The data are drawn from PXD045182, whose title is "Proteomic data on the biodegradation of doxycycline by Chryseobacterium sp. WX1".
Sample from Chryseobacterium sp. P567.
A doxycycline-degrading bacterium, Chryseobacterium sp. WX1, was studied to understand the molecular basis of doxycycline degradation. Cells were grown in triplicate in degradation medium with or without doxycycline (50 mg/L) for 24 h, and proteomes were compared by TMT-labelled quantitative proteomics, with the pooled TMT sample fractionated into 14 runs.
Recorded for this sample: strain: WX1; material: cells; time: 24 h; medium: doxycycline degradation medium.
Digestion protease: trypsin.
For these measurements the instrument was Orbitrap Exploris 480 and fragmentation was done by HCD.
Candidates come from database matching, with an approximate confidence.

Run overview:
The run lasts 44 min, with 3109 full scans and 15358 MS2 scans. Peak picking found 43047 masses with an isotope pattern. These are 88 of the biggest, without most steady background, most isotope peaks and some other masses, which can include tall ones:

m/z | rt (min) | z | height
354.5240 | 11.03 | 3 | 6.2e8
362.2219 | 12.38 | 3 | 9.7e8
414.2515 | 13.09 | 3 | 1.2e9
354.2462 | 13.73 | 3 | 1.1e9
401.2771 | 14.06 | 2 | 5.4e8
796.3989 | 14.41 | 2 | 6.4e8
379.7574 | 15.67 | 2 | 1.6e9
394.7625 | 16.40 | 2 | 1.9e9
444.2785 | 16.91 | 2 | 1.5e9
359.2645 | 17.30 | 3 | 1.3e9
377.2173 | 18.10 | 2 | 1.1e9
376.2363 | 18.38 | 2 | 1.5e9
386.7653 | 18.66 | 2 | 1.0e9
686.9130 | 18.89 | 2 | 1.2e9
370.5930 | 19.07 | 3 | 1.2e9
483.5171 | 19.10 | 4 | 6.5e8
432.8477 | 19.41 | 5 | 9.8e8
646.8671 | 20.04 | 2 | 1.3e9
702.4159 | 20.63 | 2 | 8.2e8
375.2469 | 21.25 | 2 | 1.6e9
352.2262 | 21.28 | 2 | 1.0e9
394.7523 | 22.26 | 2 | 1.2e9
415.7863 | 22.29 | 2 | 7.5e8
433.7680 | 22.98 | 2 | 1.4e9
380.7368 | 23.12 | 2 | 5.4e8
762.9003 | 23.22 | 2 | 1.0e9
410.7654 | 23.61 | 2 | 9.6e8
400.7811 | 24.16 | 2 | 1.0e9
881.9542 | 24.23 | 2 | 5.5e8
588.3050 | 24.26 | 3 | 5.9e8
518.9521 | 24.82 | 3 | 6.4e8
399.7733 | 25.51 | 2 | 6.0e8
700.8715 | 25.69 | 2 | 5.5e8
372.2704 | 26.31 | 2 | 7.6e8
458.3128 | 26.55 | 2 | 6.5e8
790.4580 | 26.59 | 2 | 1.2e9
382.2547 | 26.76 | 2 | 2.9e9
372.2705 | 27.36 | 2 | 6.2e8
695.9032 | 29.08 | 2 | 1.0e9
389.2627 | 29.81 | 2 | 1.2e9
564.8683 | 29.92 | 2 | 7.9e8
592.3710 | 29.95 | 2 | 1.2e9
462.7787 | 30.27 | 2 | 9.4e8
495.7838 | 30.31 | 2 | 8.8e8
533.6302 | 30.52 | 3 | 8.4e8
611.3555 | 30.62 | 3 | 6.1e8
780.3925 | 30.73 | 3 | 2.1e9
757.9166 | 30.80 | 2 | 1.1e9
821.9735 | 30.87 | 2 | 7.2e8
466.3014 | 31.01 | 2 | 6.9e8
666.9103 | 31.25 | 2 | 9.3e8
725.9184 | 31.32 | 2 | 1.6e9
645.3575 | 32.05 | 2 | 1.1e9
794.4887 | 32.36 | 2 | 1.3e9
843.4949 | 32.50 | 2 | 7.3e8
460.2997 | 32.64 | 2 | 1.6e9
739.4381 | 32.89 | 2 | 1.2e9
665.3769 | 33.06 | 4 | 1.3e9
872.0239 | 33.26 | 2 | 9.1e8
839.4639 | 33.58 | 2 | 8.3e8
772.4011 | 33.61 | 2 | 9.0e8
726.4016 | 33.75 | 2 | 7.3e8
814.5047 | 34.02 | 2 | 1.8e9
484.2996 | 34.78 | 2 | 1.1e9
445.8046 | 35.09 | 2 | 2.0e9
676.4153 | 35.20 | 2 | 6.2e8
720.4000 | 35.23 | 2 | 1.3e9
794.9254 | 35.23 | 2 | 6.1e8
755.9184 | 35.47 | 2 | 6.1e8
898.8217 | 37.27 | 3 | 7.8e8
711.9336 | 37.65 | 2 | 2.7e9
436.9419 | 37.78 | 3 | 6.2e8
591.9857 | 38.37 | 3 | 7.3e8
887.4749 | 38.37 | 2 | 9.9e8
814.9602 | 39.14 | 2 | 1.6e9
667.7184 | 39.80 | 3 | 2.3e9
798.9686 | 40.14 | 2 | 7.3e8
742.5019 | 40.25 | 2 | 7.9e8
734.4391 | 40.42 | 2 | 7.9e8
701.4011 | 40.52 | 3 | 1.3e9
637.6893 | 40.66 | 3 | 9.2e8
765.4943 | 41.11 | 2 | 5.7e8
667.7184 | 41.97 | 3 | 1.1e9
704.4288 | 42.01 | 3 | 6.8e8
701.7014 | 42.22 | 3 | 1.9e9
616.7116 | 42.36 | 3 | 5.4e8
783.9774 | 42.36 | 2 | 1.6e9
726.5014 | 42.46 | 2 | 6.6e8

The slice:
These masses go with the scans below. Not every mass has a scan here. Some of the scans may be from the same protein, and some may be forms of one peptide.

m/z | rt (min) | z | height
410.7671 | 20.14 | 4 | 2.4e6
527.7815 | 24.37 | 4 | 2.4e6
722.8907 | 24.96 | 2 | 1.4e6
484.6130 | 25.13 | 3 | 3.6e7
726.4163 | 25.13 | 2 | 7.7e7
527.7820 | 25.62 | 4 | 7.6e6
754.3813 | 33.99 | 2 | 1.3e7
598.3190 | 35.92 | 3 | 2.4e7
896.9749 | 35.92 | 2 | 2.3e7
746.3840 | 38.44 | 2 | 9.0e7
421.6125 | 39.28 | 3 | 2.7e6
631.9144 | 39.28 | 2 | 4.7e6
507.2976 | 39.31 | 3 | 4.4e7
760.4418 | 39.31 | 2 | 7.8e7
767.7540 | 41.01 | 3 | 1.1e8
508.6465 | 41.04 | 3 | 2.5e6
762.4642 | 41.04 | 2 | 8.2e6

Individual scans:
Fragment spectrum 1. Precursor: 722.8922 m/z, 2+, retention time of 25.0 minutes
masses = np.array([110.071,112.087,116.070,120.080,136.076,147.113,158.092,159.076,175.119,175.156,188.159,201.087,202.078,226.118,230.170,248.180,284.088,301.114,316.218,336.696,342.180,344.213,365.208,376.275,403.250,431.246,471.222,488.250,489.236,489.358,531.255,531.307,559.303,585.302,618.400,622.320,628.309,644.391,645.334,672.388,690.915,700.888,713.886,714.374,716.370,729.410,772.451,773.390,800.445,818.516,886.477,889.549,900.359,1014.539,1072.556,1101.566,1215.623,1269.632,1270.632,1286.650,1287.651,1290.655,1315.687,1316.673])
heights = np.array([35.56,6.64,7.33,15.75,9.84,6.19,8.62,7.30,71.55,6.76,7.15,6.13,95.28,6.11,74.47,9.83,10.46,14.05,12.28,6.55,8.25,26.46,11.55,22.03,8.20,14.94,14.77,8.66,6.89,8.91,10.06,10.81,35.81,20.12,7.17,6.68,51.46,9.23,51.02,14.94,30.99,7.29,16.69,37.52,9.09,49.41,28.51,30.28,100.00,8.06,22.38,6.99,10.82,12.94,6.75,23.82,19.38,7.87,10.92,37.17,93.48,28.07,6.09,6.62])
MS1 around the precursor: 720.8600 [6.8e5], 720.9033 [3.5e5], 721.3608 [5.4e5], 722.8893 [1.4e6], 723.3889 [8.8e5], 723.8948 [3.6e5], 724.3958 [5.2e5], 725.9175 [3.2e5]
Best hit: [+229.1629]-NSQLGAPPFER
Match confidence: confident, 99%
Protein: Outer membrane protein assembly factor BamA (bamA, A0A411DNP8, Chryseobacterium indologenes)
Labelled peaks: [(112.087, "immonium R-NH3"), (120.080, "immonium F"), (158.092, "y1-NH3"), (175.119, "y1"), (226.118, "GAP internal"), (230.170, "intact tag"), (316.218, "a1"), (342.180, "PPF internal"), (344.213, "b1"), (403.250, "a2"), (431.246, "b2"), (471.222, "PPFE internal"), (531.255, "y4-NH3"), (531.307, "a3"), (559.303, "b3"), (628.309, "y5-NH3"), (644.391, "a4"), (645.334, "y5"), (672.388, "b4"), (713.886, "p-H2O++"), (714.374, "p-NH3++"), (716.370, "y6"), (729.410, "b5"), (772.451, "a6"), (773.390, "y7"), (800.445, "b6"), (886.477, "y8"), (1014.539, "y9"), (1101.566, "y10")]

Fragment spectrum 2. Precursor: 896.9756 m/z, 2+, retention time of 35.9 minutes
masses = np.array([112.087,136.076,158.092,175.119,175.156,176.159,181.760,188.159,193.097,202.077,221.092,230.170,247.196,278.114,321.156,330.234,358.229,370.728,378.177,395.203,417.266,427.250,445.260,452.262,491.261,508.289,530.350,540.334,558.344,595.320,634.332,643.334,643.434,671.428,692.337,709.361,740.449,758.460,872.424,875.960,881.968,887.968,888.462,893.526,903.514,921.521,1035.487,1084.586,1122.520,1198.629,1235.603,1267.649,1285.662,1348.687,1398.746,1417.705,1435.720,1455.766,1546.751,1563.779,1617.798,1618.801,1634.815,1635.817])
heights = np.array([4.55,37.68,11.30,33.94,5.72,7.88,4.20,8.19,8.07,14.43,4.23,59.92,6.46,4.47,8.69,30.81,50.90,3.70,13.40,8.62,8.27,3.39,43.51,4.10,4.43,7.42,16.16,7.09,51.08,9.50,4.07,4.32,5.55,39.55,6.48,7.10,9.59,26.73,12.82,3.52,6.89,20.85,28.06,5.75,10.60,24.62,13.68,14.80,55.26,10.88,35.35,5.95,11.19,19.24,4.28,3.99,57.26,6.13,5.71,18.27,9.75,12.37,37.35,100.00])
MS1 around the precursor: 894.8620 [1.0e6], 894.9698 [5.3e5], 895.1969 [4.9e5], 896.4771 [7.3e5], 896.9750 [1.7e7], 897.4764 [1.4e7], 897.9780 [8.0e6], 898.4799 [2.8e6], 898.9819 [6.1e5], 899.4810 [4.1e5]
Best hit: [+229.1629]-QSLISYYNSLGYR
Match confidence: confident, 99%
Protein: Outer membrane protein assembly factor BamA (bamA, A0A411DNP8, Chryseobacterium indologenes)
Labelled peaks: [(112.087, "immonium R-NH3"), (136.076, "immonium Y"), (158.092, "y1-NH3"), (175.119, "y1"), (193.097, "GY-CO internal"), (221.092, "GY internal"), (230.170, "intact tag"), (278.114, "YN internal"), (321.156, "y2-NH3"), (330.234, "a1"), (358.229, "b1"), (378.177, "y3-NH3"), (395.203, "y3"), (417.266, "a2"), (427.250, "b2-H2O"), (445.260, "b2"), (491.261, "y4-NH3"), (508.289, "y4"), (530.350, "a3"), (540.334, "b3-H2O"), (558.344, "b3"), (595.320, "y5"), (643.434, "a4"), (671.428, "b4"), (692.337, "y6-NH3"), (709.361, "y6"), (740.449, "b5-H2O"), (758.460, "b5"), (872.424, "y7"), (887.968, "p-H2O++"), (888.462, "p-NH3++"), (893.526, "a6"), (903.514, "b6-H2O"), (921.521, "b6"), (1035.487, "y8"), (1084.586, "b7"), (1122.520, "y9"), (1198.629, "b8"), (1235.603, "y10"), (1267.649, "b9-H2O"), (1285.662, "b9"), (1348.687, "y11"), (1398.746, "b10"), (1417.705, "y12-H2O"), (1435.720, "y12"), (1455.766, "b11")]

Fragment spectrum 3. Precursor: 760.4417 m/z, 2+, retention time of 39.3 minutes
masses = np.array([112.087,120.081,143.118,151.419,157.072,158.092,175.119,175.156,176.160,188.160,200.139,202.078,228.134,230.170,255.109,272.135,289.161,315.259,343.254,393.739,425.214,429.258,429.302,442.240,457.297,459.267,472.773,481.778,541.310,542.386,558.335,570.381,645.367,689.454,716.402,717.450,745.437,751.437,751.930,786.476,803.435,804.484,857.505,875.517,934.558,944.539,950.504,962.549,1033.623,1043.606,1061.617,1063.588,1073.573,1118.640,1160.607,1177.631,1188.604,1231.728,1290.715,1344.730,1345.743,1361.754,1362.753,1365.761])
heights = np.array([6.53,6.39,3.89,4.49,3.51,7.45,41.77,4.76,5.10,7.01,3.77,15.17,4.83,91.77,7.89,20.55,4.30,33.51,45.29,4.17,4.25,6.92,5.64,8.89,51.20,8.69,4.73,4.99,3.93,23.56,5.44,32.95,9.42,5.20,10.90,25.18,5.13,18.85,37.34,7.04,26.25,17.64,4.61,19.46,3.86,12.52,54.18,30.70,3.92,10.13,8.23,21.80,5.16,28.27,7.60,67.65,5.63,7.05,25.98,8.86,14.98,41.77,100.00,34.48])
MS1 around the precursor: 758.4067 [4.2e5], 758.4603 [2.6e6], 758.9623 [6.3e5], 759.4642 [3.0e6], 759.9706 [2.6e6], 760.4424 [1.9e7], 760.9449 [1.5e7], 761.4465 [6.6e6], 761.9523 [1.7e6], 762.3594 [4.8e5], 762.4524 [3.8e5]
Best hit: [+229.1629]-LNIFSASVGLNR
Match confidence: confident, 99%
Protein: Outer membrane protein assembly factor BamA (bamA, A0A411DNP8, Chryseobacterium indologenes)
Labelled peaks: [(112.087, "immonium R-NH3"), (120.081, "immonium F"), (158.092, "y1-NH3"), (175.119, "y1"), (200.139, "NI-CO internal"), (228.134, "NI internal"), (230.170, "intact tag"), (272.135, "y2-NH3"), (289.161, "y2"), (315.259, "a1"), (343.254, "b1"), (429.302, "a2"), (442.240, "y4-NH3"), (457.297, "b2"), (459.267, "y4"), (541.310, "y5-NH3"), (542.386, "a3"), (558.335, "y5"), (570.381, "b3"), (645.367, "y6"), (689.454, "a4"), (716.402, "y7"), (717.450, "b4"), (751.437, "p-H2O++"), (751.930, "p-NH3++"), (786.476, "b5-H2O"), (803.435, "y8"), (804.484, "b5"), (857.505, "b6-H2O"), (875.517, "b6"), (934.558, "a7"), (944.539, "b7-H2O"), (950.504, "y9"), (962.549, "b7"), (1033.623, "a8"), (1043.606, "b8-H2O"), (1061.617, "b8"), (1063.588, "y10"), (1118.640, "b9"), (1160.607, "y11-NH3"), (1177.631, "y11"), (1231.728, "b10")]

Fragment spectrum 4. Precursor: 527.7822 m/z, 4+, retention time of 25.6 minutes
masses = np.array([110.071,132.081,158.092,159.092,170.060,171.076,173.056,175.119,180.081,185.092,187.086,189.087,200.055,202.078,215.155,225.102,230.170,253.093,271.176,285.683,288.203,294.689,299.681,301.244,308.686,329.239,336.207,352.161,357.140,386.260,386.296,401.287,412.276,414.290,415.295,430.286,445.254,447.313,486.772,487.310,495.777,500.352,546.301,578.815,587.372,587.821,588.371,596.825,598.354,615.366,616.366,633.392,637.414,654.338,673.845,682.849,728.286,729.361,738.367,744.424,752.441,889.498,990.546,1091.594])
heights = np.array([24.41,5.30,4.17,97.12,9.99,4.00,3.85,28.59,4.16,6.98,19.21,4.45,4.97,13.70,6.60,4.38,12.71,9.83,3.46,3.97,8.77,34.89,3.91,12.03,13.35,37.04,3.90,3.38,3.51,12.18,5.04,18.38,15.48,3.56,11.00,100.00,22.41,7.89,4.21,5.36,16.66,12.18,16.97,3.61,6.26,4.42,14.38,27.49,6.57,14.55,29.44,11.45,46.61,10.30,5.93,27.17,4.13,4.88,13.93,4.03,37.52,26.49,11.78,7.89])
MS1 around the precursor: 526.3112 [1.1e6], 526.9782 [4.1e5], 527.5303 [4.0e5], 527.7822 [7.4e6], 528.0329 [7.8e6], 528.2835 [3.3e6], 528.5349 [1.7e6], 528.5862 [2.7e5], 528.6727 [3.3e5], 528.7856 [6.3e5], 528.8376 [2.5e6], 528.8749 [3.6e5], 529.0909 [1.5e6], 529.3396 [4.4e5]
Best hit: [+229.1629]-VTWEGNTTTHDHVILR
Match confidence: confident, 99%
Protein: Outer membrane protein assembly factor BamA (bamA, A0A411DNP8, Chryseobacterium indologenes) (or a close relative)
Labelled peaks: [(110.071, "immonium H"), (158.092, "y1-NH3"), (159.092, "immonium W"), (175.119, "y1"), (230.170, "intact tag"), (253.093, "HD internal"), (271.176, "y2-NH3"), (288.203, "y2"), (301.244, "a1"), (329.239, "b1"), (352.161, "DHV internal"), (401.287, "y3"), (412.276, "b2-H2O"), (430.286, "b2"), (445.254, "y7++"), (486.772, "y8-H2O++"), (495.777, "y8++"), (500.352, "y4"), (546.301, "y9++"), (587.821, "y10-H2O++"), (588.371, "a3"), (596.825, "y10++"), (598.354, "b3-H2O"), (616.366, "b3"), (637.414, "y5"), (673.845, "y12-NH3++"), (738.367, "y13-NH3++"), (752.441, "y6"), (889.498, "y7"), (990.546, "y8"), (1091.594, "y9")]

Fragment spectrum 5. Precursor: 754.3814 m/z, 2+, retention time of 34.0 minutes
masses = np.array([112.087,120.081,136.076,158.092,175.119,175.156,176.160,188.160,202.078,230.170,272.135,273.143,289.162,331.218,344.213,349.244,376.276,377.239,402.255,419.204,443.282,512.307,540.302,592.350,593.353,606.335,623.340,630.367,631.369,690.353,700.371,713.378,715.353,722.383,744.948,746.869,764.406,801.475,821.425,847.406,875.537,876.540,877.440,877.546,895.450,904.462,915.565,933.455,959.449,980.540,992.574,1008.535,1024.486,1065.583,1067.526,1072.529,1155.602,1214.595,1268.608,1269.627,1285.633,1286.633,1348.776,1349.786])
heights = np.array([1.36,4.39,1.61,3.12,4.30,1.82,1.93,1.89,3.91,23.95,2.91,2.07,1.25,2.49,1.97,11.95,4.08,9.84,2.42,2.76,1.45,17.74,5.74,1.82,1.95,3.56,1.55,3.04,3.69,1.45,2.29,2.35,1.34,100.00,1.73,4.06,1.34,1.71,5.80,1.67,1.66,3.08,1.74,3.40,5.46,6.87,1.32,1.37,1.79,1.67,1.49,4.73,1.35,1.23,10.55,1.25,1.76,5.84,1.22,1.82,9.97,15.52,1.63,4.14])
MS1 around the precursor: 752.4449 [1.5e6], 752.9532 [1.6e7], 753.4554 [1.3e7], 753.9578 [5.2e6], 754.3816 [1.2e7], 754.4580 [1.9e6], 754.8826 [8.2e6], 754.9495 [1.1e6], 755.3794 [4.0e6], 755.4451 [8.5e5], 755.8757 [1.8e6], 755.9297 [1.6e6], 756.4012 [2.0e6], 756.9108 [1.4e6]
Best hit: [+229.1629]-FYM[+15.9949]GGTGLFGGR
Match confidence: confident, 99%
Protein: Outer membrane protein assembly factor BamA (bamA, A0A411DNP8, Chryseobacterium indologenes)
Labelled peaks: [(112.087, "immonium R-NH3"), (120.081, "immonium F"), (136.076, "immonium Y"), (158.092, "y1-NH3"), (175.119, "y1"), (230.170, "intact tag"), (272.135, "y3-NH3"), (289.162, "y3"), (349.244, "a1"), (377.239, "b1"), (419.204, "y4-NH3"), (512.307, "a2"), (540.302, "b2"), (606.335, "y6"), (623.340, "b3-CH4SO"), (690.353, "y7-NH3"), (722.383, "p-CH4SO++"), (764.406, "y8"), (821.425, "y9"), (895.450, "b7-CH4SO"), (904.462, "y10-CH4SO"), (959.449, "b7"), (1008.535, "b8-CH4SO"), (1067.526, "y11-CH4SO"), (1072.529, "b8"), (1155.602, "b9-CH4SO")]

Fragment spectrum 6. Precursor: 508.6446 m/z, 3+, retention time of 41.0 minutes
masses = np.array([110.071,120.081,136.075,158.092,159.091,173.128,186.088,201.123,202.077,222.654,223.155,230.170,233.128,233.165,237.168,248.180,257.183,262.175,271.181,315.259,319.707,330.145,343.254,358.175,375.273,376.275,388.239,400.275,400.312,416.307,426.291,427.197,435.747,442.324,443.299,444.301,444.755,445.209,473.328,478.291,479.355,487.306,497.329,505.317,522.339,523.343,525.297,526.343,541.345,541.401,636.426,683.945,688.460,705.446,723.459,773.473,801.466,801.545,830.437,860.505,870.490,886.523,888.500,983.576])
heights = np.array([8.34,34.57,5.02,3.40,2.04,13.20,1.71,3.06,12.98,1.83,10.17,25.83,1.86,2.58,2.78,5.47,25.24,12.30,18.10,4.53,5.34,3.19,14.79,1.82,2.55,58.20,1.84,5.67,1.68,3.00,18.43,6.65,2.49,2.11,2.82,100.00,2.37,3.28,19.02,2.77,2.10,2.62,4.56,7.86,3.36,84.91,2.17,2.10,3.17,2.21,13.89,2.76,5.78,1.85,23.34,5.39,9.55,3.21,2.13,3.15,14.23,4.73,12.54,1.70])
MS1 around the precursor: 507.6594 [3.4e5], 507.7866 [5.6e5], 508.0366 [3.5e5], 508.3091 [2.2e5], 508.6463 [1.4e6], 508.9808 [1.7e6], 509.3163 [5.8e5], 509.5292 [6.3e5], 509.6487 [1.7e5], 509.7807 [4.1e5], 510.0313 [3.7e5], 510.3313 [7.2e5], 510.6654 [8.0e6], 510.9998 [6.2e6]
Best hit: [+229.1629]-LTPPYSLFK[+229.1629]
Match confidence: confident, 99%
Protein: Outer membrane protein assembly factor BamA (bamA, A0A411DNP8, Chryseobacterium indologenes)
Labelled peaks: [(120.081, "immonium F"), (136.075, "immonium Y"), (173.128, "SL-CO internal"), (201.123, "SL internal"), (230.170, "intact tag"), (262.175, "y2++"), (315.259, "a1"), (343.254, "b1"), (358.175, "PPY internal"), (376.275, "y1"), (416.307, "a2"), (426.291, "b2-H2O"), (444.301, "b2"), (445.209, "PPYS internal"), (523.343, "y2"), (636.426, "y3"), (705.446, "y4-H2O"), (723.459, "y4"), (773.473, "a5"), (801.466, "b5"), (860.505, "a6"), (870.490, "b6-H2O"), (886.523, "y5"), (888.500, "b6"), (983.576, "y6")]

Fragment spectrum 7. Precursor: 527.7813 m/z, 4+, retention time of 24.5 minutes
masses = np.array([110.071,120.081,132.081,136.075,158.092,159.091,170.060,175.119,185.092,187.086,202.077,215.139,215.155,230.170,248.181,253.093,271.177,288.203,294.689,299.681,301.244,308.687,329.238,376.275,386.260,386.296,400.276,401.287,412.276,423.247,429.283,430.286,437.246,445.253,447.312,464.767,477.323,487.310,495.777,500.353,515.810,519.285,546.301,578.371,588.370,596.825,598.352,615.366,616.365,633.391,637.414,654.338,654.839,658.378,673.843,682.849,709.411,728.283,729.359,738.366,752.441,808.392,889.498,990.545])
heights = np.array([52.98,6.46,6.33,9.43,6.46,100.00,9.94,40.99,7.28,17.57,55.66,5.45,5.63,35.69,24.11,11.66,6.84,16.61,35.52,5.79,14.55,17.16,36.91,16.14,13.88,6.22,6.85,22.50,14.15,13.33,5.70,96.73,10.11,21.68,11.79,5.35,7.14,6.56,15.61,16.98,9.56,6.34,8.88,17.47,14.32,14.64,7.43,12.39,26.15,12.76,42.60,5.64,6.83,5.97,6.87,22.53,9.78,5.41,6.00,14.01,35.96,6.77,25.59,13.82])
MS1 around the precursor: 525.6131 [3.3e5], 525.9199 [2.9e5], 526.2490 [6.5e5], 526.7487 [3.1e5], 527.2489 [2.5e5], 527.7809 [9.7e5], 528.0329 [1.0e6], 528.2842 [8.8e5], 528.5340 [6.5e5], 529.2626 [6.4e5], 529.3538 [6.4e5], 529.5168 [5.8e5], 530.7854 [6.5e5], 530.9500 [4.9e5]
The same precursor as scan 4. Recurring here: that scan's y5, y6, y7, y7++, y8, y8++, y9++ and y10++.
Best hit: [+229.1629]-VTWEGNTTTHDHVILR
Match confidence: confident, 99%
Protein: Outer membrane protein assembly factor BamA (bamA, A0A411DNP8, Chryseobacterium indologenes) (or a close relative)
Labelled peaks: [(110.071, "immonium H"), (158.092, "y1-NH3"), (159.091, "immonium W"), (175.119, "y1"), (230.170, "intact tag"), (253.093, "HD internal"), (271.177, "y2-NH3"), (288.203, "y2"), (301.244, "a1"), (329.238, "b1"), (401.287, "y3"), (412.276, "b2-H2O"), (430.286, "b2"), (445.253, "y7++"), (495.777, "y8++"), (500.353, "y4"), (546.301, "y9++"), (588.370, "a3"), (596.825, "y10++"), (598.352, "b3-H2O"), (616.365, "b3"), (637.414, "y5"), (673.843, "y12-NH3++"), (738.366, "y13-NH3++"), (752.441, "y6"), (889.498, "y7"), (990.545, "y8")]

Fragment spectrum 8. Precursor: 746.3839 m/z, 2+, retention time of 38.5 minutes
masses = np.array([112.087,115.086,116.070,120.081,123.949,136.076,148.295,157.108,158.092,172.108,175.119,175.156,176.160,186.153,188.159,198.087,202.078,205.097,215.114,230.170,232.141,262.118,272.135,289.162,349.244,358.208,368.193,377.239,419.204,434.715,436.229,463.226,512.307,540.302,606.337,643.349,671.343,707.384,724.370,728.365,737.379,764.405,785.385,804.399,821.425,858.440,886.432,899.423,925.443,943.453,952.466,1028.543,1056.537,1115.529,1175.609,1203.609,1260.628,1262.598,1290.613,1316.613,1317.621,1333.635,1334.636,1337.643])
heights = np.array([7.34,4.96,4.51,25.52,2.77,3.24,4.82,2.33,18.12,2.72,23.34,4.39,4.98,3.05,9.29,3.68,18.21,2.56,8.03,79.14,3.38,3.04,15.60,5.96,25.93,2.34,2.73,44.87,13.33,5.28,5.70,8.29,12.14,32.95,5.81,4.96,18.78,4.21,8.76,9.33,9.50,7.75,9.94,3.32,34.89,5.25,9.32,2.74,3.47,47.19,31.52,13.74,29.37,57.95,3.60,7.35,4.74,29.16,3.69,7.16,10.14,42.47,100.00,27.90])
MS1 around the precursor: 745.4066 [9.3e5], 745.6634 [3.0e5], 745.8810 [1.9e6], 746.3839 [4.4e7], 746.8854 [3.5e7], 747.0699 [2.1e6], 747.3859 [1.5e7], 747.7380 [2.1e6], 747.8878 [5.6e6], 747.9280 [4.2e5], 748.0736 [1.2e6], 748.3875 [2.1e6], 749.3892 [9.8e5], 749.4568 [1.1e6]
Compared with scan 5, this peptide measures about 15.99 Da lighter. Shared peaks include scan 5's b1, b2, y1, y3, y6, y8 and y9. Moved by the same mass: scan 5's b7 to 943.453, b8 to 1056.537.
Best hit: [+229.1629]-FYMGGTGLFGGR
Match confidence: confident, 99%
Protein: Outer membrane protein assembly factor BamA (bamA, A0A411DNP8, Chryseobacterium indologenes)
Labelled peaks: [(112.087, "immonium R-NH3"), (120.081, "immonium F"), (136.076, "immonium Y"), (157.108, "y1-H2O"), (158.092, "y1-NH3"), (175.119, "y1"), (205.097, "FG internal"), (215.114, "y2-NH3"), (230.170, "intact tag"), (232.141, "y2"), (262.118, "FGG internal"), (272.135, "y3-NH3"), (289.162, "y3"), (349.244, "a1"), (377.239, "b1"), (419.204, "y4-NH3"), (436.229, "y4"), (512.307, "a2"), (540.302, "b2"), (606.337, "y6"), (643.349, "a3"), (671.343, "b3"), (707.384, "y7"), (728.365, "b4"), (737.379, "p-H2O++"), (764.405, "y8"), (785.385, "b5"), (804.399, "y9-NH3"), (821.425, "y9"), (858.440, "a6"), (886.432, "b6"), (925.443, "b7-H2O"), (943.453, "b7"), (952.466, "y10"), (1028.543, "a8"), (1056.537, "b8"), (1115.529, "y11"), (1175.609, "a9"), (1203.609, "b9"), (1260.628, "b10")]

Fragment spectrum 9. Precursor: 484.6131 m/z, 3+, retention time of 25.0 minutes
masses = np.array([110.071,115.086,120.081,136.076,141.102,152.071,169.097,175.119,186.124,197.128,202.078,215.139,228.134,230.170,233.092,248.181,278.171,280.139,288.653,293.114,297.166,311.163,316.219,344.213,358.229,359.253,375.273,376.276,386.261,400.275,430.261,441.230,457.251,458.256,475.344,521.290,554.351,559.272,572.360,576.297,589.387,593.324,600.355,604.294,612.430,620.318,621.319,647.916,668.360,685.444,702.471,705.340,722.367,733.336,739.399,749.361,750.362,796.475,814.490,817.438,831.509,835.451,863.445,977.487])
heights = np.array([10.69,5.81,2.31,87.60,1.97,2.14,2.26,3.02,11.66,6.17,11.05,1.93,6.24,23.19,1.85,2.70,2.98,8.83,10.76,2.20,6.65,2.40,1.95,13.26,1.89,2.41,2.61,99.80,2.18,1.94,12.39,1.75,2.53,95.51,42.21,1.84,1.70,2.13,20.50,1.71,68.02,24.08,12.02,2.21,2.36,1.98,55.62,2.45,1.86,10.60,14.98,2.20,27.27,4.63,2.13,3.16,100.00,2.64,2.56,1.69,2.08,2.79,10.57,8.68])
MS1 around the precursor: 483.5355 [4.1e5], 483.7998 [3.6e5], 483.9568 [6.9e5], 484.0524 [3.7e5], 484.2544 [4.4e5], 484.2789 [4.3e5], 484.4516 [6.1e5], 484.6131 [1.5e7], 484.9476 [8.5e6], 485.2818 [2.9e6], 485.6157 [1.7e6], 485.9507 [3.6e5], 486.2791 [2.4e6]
Best hit: [+229.1629]-NNYEINVK[+229.1629]
Match confidence: confident, 99%
Protein: Outer membrane protein assembly factor BamA (bamA, A0A411DNP8, Chryseobacterium indologenes)
Labelled peaks: [(136.076, "immonium Y"), (228.134, "IN internal"), (230.170, "intact tag"), (293.114, "YE internal"), (316.219, "a1"), (344.213, "b1"), (359.253, "y1-NH3"), (376.276, "y1"), (430.261, "a2"), (441.230, "b2-NH3"), (458.256, "b2"), (475.344, "y2"), (572.360, "y3-NH3"), (589.387, "y3"), (593.324, "a3"), (604.294, "b3-NH3"), (621.319, "b3"), (685.444, "y4-NH3"), (702.471, "y4"), (722.367, "a4"), (733.336, "b4-NH3"), (750.362, "b4"), (814.490, "y5-NH3"), (831.509, "y5"), (835.451, "a5"), (863.445, "b5"), (977.487, "b6")]

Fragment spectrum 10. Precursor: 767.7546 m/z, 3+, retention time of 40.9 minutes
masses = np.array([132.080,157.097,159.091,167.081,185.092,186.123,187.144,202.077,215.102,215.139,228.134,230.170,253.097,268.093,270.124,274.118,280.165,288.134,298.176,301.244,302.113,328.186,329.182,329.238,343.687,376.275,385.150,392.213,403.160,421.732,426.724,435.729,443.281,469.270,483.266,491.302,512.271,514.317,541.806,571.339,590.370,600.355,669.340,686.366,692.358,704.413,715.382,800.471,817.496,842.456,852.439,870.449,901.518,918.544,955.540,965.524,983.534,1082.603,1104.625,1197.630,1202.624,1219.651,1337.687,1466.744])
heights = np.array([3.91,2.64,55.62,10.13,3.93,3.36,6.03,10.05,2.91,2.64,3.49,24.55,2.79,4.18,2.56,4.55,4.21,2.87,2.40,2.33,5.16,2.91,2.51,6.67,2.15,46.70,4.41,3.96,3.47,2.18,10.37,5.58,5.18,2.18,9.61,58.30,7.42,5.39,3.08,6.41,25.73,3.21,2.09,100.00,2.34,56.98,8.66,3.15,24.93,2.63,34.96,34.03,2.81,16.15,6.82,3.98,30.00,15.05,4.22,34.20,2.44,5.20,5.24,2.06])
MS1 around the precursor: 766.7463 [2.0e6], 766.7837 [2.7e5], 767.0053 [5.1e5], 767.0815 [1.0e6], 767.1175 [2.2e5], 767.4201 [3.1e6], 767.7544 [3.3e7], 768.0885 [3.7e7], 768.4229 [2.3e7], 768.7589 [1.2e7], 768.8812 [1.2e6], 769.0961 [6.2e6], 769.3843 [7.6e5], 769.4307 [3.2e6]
Best hit: [+229.1629]-VNAGDP[+15.9949]ALVDWTINVDK[+229.1629]
Match confidence: leaning, 65%
Protein: Outer membrane protein assembly factor BamA (bamA, A0A411DNP8, Chryseobacterium indologenes), if the peptide is right
Labelled peaks: [(157.097, "P[+15.9949]A-CO internal"), (159.091, "immonium W"), (185.092, "P[+15.9949]A internal"), (187.144, "TI-CO internal"), (215.102, "VD internal"), (215.139, "TI internal"), (228.134, "IN internal"), (230.170, "intact tag"), (270.124, "WT-H2O internal"), (274.118, "DW-CO internal"), (288.134, "WT internal"), (298.176, "P[+15.9949]AL internal"), (301.244, "a1"), (302.113, "DW internal"), (328.186, "LVD internal"), (329.182, "TIN internal"), (329.238, "b1"), (376.275, "y1"), (385.150, "DWT-H2O internal"), (403.160, "DWT internal"), (443.281, "b2"), (491.302, "y2"), (512.271, "P[+15.9949]ALVD internal"), (514.317, "b3"), (571.339, "b4"), (590.370, "y3"), (669.340, "b5-NH3"), (686.366, "b5"), (704.413, "y4"), (800.471, "y5-NH3"), (817.496, "y5"), (842.456, "a7"), (852.439, "b7-H2O"), (870.449, "b7"), (901.518, "y6-NH3"), (918.544, "y6"), (955.540, "a8"), (965.524, "b8-H2O"), (983.534, "b8"), (1082.603, "b9"), (1104.625, "y7"), (1197.630, "b10"), (1202.624, "y8-NH3"), (1219.651, "y8"), (1466.744, "b12-H2O")]

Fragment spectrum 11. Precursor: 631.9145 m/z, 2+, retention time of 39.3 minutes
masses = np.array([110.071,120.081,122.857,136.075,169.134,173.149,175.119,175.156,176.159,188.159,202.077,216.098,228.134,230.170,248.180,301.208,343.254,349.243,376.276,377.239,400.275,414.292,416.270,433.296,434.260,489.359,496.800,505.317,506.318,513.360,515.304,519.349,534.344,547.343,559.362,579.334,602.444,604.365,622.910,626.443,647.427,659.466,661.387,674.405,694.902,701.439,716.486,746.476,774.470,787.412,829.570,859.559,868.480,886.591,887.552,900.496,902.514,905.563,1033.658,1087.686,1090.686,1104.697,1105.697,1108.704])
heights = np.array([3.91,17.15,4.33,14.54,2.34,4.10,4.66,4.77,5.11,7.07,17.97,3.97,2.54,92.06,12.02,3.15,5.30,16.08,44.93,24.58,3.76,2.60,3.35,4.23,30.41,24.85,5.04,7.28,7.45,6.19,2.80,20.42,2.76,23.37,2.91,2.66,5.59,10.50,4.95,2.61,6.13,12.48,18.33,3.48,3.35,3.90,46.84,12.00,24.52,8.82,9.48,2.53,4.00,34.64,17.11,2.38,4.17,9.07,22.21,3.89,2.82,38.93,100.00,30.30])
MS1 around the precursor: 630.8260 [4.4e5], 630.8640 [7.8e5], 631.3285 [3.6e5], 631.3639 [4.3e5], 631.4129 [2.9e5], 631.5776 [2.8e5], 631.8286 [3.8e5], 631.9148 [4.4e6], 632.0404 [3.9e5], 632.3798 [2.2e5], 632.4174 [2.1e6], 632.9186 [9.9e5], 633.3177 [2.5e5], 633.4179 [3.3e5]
Best hit: [+229.1629]-FGIGGILK[+229.1629]
Match confidence: confident, 99%
Protein: Outer membrane protein assembly factor BamA (bamA, A0A411DNP8, Chryseobacterium indologenes)
Labelled peaks: [(120.081, "immonium F"), (228.134, "GIG internal"), (230.170, "intact tag"), (349.243, "a1"), (376.276, "y1"), (377.239, "b1"), (434.260, "b2"), (489.359, "y2"), (519.349, "a3"), (547.343, "b3"), (602.444, "y3"), (604.365, "b4"), (622.910, "p-H2O++"), (659.466, "y4"), (661.387, "b5"), (716.486, "y5"), (746.476, "a6"), (774.470, "b6"), (829.570, "y6"), (859.559, "a7"), (886.591, "y7"), (887.552, "b7")]

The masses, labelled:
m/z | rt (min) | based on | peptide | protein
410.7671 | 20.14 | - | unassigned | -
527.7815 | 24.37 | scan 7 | [+229.1629]-VTWEGNTTTHDHVILR | bamA (or a close relative)
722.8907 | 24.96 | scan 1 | [+229.1629]-NSQLGAPPFER | bamA
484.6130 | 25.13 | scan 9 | [+229.1629]-NNYEINVK[+229.1629] | bamA
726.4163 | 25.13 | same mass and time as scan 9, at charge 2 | [+229.1629]-NNYEINVK[+229.1629] | bamA
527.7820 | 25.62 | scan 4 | [+229.1629]-VTWEGNTTTHDHVILR | bamA (or a close relative)
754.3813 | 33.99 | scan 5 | [+229.1629]-FYM[+15.9949]GGTGLFGGR | bamA
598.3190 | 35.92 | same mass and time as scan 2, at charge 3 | [+229.1629]-QSLISYYNSLGYR | bamA
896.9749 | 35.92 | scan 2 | [+229.1629]-QSLISYYNSLGYR | bamA
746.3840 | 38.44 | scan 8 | [+229.1629]-FYMGGTGLFGGR | bamA
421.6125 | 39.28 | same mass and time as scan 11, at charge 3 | [+229.1629]-FGIGGILK[+229.1629] | bamA
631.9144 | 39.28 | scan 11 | [+229.1629]-FGIGGILK[+229.1629] | bamA
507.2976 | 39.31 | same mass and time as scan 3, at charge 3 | [+229.1629]-LNIFSASVGLNR | bamA
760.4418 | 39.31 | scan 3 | [+229.1629]-LNIFSASVGLNR | bamA
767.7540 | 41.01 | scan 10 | [+229.1629]-VNAGDP[+15.9949]ALVDWTINVDK[+229.1629] (uncertain) | bamA, if the peptide is right
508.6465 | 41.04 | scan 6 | [+229.1629]-LTPPYSLFK[+229.1629] | bamA
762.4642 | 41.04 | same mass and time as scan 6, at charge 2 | [+229.1629]-LTPPYSLFK[+229.1629] | bamA

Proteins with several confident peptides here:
- Scans 1, 2, 3, 4, 5, 6, 7, 8, 9 and 11: 8 peptides of Outer membrane protein assembly factor BamA (bamA, A0A411DNP8, Chryseobacterium indologenes). These scans cover residues 232-239, 253-265, 280-287, 388-403, 558-569, 641-649 and 699-721 of its 844 residues. 1 of the peptides could also come from a close relative. Scan 10 may belong here too.